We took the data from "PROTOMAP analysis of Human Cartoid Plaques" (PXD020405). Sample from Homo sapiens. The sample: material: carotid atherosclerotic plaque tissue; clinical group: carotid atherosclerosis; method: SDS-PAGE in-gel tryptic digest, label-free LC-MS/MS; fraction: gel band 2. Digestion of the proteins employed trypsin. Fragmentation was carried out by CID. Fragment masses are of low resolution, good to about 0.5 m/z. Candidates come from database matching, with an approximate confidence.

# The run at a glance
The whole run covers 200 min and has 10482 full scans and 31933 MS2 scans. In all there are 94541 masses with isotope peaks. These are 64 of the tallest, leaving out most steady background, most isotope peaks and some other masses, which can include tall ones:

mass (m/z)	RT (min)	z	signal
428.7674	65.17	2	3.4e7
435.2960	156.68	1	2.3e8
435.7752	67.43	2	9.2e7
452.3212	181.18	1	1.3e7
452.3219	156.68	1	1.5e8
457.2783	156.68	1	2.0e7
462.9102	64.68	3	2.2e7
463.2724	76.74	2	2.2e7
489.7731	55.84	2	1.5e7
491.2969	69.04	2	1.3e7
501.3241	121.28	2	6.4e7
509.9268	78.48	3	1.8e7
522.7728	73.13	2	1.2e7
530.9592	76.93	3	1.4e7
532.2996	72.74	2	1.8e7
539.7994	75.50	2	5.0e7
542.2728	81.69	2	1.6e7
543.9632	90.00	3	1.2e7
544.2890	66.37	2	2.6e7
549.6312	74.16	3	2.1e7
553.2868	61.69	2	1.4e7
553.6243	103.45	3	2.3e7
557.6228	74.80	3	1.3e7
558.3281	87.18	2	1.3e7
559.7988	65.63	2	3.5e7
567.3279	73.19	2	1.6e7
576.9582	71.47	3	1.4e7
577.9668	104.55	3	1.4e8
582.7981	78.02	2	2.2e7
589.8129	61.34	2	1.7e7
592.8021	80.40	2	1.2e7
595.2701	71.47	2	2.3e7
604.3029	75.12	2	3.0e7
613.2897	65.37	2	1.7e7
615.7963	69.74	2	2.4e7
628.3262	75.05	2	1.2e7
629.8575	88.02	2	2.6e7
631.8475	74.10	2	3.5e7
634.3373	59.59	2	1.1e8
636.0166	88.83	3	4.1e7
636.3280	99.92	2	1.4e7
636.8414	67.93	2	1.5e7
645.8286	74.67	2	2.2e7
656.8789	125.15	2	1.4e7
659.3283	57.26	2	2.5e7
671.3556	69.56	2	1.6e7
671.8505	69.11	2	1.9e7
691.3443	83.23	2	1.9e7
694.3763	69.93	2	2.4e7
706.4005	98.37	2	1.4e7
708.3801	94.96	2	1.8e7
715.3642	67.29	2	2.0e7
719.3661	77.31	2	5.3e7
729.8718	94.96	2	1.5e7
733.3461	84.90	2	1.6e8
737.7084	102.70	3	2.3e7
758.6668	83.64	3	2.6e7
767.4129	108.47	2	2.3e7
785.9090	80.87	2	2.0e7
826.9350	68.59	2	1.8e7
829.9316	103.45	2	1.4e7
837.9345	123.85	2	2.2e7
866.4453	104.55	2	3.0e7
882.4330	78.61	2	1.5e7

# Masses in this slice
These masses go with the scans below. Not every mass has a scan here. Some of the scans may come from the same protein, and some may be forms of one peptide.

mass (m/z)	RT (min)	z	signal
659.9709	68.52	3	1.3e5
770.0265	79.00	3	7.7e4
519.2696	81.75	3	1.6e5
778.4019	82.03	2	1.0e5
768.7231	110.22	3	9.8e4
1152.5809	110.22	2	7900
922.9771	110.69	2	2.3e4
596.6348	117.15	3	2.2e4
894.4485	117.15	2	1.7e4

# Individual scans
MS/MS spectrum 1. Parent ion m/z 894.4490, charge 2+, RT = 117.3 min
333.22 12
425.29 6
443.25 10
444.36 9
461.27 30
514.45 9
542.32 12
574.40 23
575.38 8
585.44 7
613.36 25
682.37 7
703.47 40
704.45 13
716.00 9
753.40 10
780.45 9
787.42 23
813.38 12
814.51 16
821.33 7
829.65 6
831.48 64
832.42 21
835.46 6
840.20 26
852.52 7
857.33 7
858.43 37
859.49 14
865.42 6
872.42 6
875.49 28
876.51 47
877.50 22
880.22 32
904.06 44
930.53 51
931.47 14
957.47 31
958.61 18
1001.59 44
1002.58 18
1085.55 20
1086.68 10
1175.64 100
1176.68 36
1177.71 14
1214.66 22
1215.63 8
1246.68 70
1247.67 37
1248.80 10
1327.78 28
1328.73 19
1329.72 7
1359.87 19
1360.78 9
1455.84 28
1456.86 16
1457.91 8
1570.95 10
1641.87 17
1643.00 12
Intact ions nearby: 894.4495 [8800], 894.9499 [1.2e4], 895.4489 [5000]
Assignment: VEEALAC[Propionamide]AVQELQDAK, 0.90
Protein: FYVE and coiled-coil domain-containing protein 1 (FYCO1, Q9BQS8)
Peak annotations:
  333.22 y3
  443.25 y4-H2O
  461.27 y4
  514.45 a5
  542.32 b5
  574.40 y5
  575.38 y5 13C
  585.44 a6
  613.36 b6
  703.47 y6
  704.45 y6 13C
  716.00 y13^2+
  780.45 y14^2+
  787.42 b7
  813.38 y7-H2O
  814.51 y7-NH3
  831.48 y7
  832.42 y7 13C
  858.43 b8
  859.49 b8 13C
  930.53 y8
  931.47 y8 13C
  957.47 b9
  958.61 b9 13C
  1001.59 y9
  1002.58 y9 13C
  1085.55 b10
  1086.68 b10 13C
  1175.64 y10
  1176.68 y10 13C
  1214.66 b11
  1215.63 b11 13C
  1246.68 y11
  1247.67 y11 13C
  1327.78 b12
  1328.73 b12 13C
  1359.87 y12
  1360.78 y12 13C
  1455.84 b13
  1456.86 b13 13C
  1570.95 b14
  1641.87 b15
  1643.00 b15 13C

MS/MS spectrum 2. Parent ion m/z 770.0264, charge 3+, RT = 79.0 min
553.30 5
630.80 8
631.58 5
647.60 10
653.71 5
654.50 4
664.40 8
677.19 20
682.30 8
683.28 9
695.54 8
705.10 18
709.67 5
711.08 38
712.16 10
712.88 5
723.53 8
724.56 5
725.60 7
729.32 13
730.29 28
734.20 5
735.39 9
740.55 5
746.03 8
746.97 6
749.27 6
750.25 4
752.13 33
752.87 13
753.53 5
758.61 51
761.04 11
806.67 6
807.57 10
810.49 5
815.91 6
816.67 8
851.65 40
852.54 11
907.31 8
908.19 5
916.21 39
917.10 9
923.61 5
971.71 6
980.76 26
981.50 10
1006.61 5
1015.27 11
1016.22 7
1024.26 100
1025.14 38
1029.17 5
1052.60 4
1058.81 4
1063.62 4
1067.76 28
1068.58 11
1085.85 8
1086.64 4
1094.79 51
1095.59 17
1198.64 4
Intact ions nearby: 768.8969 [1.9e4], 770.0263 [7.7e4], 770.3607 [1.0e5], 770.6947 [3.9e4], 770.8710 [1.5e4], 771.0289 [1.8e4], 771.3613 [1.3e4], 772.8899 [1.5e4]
Assignment: C[Propionamide]SSEEAQLEHAELQEQLHR, 0.75
Protein: FYVE and coiled-coil domain-containing protein 1 (FYCO1, Q9BQS8), if the peptide is right
Peak annotations:
  553.30 y4
  630.80 y10^2+
  664.40 y5-H2O
  682.30 y5
  683.28 y17^3+
  695.54 y11^2+
  752.13 y12^2+
  810.49 y6
  815.91 y13^2+
  851.65 y14^2+
  916.21 y15^2+
  923.61 y7
  980.76 y16^2+
  1024.26 y17^2+
  1052.60 y8
  1067.76 y18^2+ or b18^2+

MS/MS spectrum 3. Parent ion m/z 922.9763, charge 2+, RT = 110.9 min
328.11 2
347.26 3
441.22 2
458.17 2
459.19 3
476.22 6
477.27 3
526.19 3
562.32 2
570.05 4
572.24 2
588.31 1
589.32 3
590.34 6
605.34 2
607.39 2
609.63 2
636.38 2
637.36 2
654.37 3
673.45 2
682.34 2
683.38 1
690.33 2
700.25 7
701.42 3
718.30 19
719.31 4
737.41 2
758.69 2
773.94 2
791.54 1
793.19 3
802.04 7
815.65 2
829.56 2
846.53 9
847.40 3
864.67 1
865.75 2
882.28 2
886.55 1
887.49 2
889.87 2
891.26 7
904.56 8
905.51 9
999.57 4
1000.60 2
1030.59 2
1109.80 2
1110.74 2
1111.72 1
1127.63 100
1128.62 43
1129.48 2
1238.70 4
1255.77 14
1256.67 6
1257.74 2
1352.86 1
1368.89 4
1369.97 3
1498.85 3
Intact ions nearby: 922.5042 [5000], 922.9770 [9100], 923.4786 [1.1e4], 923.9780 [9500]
Assignment: LESM[Oxidation]LQPLAQELEATR, 0.99
Protein: FYVE and coiled-coil domain-containing protein 1 (FYCO1, Q9BQS8)
Peak annotations:
  347.26 y3
  476.22 y4
  562.32 a5
  589.32 y5
  590.34 b5
  718.30 b6 or y6
  802.04 y14^2+
  829.56 y7-NH3
  846.53 y7
  847.40 y7 13C
  999.57 b9
  1000.60 b9 13C
  1127.63 y10
  1128.62 y10 13C
  1255.77 y11
  1368.89 y12
  1369.97 y12 13C

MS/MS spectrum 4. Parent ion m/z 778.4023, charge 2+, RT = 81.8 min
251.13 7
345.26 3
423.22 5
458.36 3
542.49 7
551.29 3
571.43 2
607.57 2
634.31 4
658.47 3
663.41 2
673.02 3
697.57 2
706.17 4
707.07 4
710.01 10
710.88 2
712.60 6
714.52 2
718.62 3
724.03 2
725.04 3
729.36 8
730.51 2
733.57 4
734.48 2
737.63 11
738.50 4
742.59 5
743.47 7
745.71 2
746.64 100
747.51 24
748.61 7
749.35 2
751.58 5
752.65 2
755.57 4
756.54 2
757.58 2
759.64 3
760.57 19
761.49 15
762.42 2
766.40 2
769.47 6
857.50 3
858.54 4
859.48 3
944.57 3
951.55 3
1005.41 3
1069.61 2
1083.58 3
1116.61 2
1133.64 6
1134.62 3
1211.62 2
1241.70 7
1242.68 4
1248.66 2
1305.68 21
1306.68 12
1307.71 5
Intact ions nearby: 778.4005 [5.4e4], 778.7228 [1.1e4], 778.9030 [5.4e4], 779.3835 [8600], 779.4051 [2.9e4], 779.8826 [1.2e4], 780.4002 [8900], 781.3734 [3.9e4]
Assignment: HLGDQM[Oxidation]EASLLAVR, 0.99
Protein: FYVE and coiled-coil domain-containing protein 1 (FYCO1, Q9BQS8)
Peak annotations:
  251.13 b2
  345.26 y3
  423.22 b4
  458.36 y4
  551.29 b5
  571.43 y5
  658.47 y6
  710.01 y13^2+
  769.47 precursor-H2O^2+
  858.54 y8
  1116.61 y10-NH3
  1133.64 y10
  1134.62 y10 13C
  1211.62 b11
  1248.66 y11
  1305.68 y12
  1306.68 y12 13C

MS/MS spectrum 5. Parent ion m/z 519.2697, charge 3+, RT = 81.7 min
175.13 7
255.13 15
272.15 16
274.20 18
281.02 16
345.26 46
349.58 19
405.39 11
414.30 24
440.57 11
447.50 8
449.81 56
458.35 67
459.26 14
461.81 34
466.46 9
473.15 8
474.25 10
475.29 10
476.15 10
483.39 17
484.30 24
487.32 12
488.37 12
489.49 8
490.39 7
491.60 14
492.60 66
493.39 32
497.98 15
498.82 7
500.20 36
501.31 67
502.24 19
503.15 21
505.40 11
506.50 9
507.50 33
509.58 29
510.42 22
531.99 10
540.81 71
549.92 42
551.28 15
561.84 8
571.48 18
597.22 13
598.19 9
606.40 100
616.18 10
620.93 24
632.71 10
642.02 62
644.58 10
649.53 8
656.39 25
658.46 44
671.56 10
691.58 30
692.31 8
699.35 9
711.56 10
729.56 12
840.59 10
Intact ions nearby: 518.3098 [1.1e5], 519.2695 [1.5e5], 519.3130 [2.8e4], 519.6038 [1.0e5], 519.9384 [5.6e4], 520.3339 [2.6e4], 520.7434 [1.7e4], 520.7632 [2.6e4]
Same neutral mass as scan 4, in a different charge state and at about the same time. The peaks in common include that scan's b5, y3, y4, y5 and y6.
Assignment: HLGDQM[Oxidation]EASLLAVR, 0.99
Protein: FYVE and coiled-coil domain-containing protein 1 (FYCO1, Q9BQS8)
Peak annotations:
  175.13 y1
  274.20 y2
  345.26 y3
  414.30 b7^2+
  449.81 b8^2+
  458.35 y4
  459.26 y4 13C
  549.92 b10^2+
  551.28 b5
  571.48 y5
  606.40 b11^2+
  642.02 b12^2+
  658.46 y6
  691.58 b13^2+
  729.56 y7

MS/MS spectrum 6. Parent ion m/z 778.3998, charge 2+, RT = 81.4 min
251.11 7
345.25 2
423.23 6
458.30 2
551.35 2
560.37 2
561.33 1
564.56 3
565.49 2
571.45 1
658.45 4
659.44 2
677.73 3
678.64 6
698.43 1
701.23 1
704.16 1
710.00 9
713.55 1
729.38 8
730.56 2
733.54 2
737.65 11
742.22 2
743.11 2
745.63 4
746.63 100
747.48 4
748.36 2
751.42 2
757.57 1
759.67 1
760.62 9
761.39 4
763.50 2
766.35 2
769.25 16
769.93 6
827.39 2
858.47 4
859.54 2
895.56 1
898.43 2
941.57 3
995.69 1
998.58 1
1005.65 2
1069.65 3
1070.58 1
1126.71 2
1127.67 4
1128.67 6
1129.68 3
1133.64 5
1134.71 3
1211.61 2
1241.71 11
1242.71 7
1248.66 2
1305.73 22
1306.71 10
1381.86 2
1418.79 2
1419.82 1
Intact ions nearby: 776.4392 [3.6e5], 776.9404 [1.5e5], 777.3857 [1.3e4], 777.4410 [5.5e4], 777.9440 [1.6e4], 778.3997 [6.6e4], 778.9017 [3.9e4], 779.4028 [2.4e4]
Same precursor as scan 4 and at about the same time. Recurring here: scan 4's b2, b4, y6, y8, y10, y12 and y13^2+.
Assignment: HLGDQM[Oxidation]EASLLAVR, 0.99
Protein: FYVE and coiled-coil domain-containing protein 1 (FYCO1, Q9BQS8)
Peak annotations:
  251.11 b2
  423.23 b4
  658.45 y6
  710.00 y13^2+
  729.38 y7
  730.56 y7 13C
  769.25 precursor-H2O^2+
  827.39 b7
  858.47 y8
  859.54 y8 13C
  1005.65 y9
  1133.64 y10
  1134.71 y10 13C
  1305.73 y12
  1306.71 y12 13C
  1381.86 b13

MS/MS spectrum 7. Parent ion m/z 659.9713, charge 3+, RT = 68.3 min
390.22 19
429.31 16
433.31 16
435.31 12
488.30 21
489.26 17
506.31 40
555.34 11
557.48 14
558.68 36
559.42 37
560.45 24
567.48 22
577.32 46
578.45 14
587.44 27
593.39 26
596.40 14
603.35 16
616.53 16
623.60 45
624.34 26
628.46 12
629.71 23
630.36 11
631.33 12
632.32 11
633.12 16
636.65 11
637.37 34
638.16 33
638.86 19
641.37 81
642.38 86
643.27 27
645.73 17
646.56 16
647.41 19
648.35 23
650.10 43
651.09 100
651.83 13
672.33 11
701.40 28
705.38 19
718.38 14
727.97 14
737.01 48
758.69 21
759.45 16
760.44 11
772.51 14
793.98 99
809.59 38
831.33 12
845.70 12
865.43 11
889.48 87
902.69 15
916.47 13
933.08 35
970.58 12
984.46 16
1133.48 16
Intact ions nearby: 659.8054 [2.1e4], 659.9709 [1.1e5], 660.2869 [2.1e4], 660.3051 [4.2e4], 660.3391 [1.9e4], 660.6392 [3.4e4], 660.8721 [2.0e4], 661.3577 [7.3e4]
Assignment: LSC[Carbamidomethyl]TSNHLAEC[Carbamidomethyl]QAAM[Oxidation]LR, 0.99
Protein: FYVE and coiled-coil domain-containing protein 1 (FYCO1, Q9BQS8)
Peak annotations:
  435.31 y3
  488.30 y4-H2O
  506.31 y4
  557.48 b10^2+
  559.42 y5-H2O
  577.32 y5
  578.45 y5 13C
  637.37 b11^2+
  701.40 b12^2+
  705.38 y6
  727.97 b13-H2O^2+
  737.01 b13^2+
  772.51 b14^2+
  809.59 y14^2+
  865.43 y7
  889.48 y15^2+
  902.69 b16^2+
  933.08 y16^2+
  984.46 b9

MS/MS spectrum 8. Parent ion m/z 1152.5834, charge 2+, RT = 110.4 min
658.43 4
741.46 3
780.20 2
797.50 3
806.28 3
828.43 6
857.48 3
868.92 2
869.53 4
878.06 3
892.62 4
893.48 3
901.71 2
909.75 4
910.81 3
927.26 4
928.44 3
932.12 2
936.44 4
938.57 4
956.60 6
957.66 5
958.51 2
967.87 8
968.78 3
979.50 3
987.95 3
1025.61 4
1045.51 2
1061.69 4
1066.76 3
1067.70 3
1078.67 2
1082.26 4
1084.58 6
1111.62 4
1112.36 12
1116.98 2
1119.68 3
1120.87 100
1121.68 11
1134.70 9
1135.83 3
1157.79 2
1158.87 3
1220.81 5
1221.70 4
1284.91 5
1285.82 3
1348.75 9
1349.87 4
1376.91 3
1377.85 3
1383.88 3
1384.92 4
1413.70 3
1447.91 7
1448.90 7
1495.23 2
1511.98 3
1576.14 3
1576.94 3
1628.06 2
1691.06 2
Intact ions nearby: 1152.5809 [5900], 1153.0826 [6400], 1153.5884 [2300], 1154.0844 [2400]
Assignment: AALDDQDKVQSQLSM[Oxidation]AEAVLR, 0.99
Protein: FYVE and coiled-coil domain-containing protein 1 (FYCO1, Q9BQS8)
Peak annotations:
  658.43 y6
  857.48 b8
  892.62 y8
  938.57 b9-H2O
  956.60 b9
  957.66 b9 13C
  1066.76 b10-H2O
  1067.70 b10-NH3
  1084.58 b10
  1220.81 y11
  1221.70 y11 13C
  1348.75 y12
  1349.87 y12 13C
  1447.91 y13
  1448.90 y13 13C
  1691.06 y15

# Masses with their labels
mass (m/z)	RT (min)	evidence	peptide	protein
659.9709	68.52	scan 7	LSC[Carbamidomethyl]TSNHLAEC[Carbamidomethyl]QAAM[Oxidation]LR	FYCO1
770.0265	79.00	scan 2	C[Propionamide]SSEEAQLEHAELQEQLHR (uncertain)	FYCO1, if the peptide is right
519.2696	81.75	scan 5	HLGDQM[Oxidation]EASLLAVR	FYCO1
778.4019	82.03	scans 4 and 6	HLGDQM[Oxidation]EASLLAVR	FYCO1
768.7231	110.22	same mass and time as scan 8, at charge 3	AALDDQDKVQSQLSM[Oxidation]AEAVLR	FYCO1
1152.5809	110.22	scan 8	AALDDQDKVQSQLSM[Oxidation]AEAVLR	FYCO1
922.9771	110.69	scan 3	LESM[Oxidation]LQPLAQELEATR	FYCO1
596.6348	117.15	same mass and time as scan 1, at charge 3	VEEALAC[Propionamide]AVQELQDAK	FYCO1
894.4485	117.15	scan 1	VEEALAC[Propionamide]AVQELQDAK	FYCO1

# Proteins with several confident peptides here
- Scans 1, 3, 4, 5, 6, 7 and 8: 5 peptides of FYVE and coiled-coil domain-containing protein 1 (FYCO1, Q9BQS8). These scans cover residues 340-355, 672-685, 801-821, 922-937 and 1060-1076 of its 1478 residues. Scan 2 may belong here too.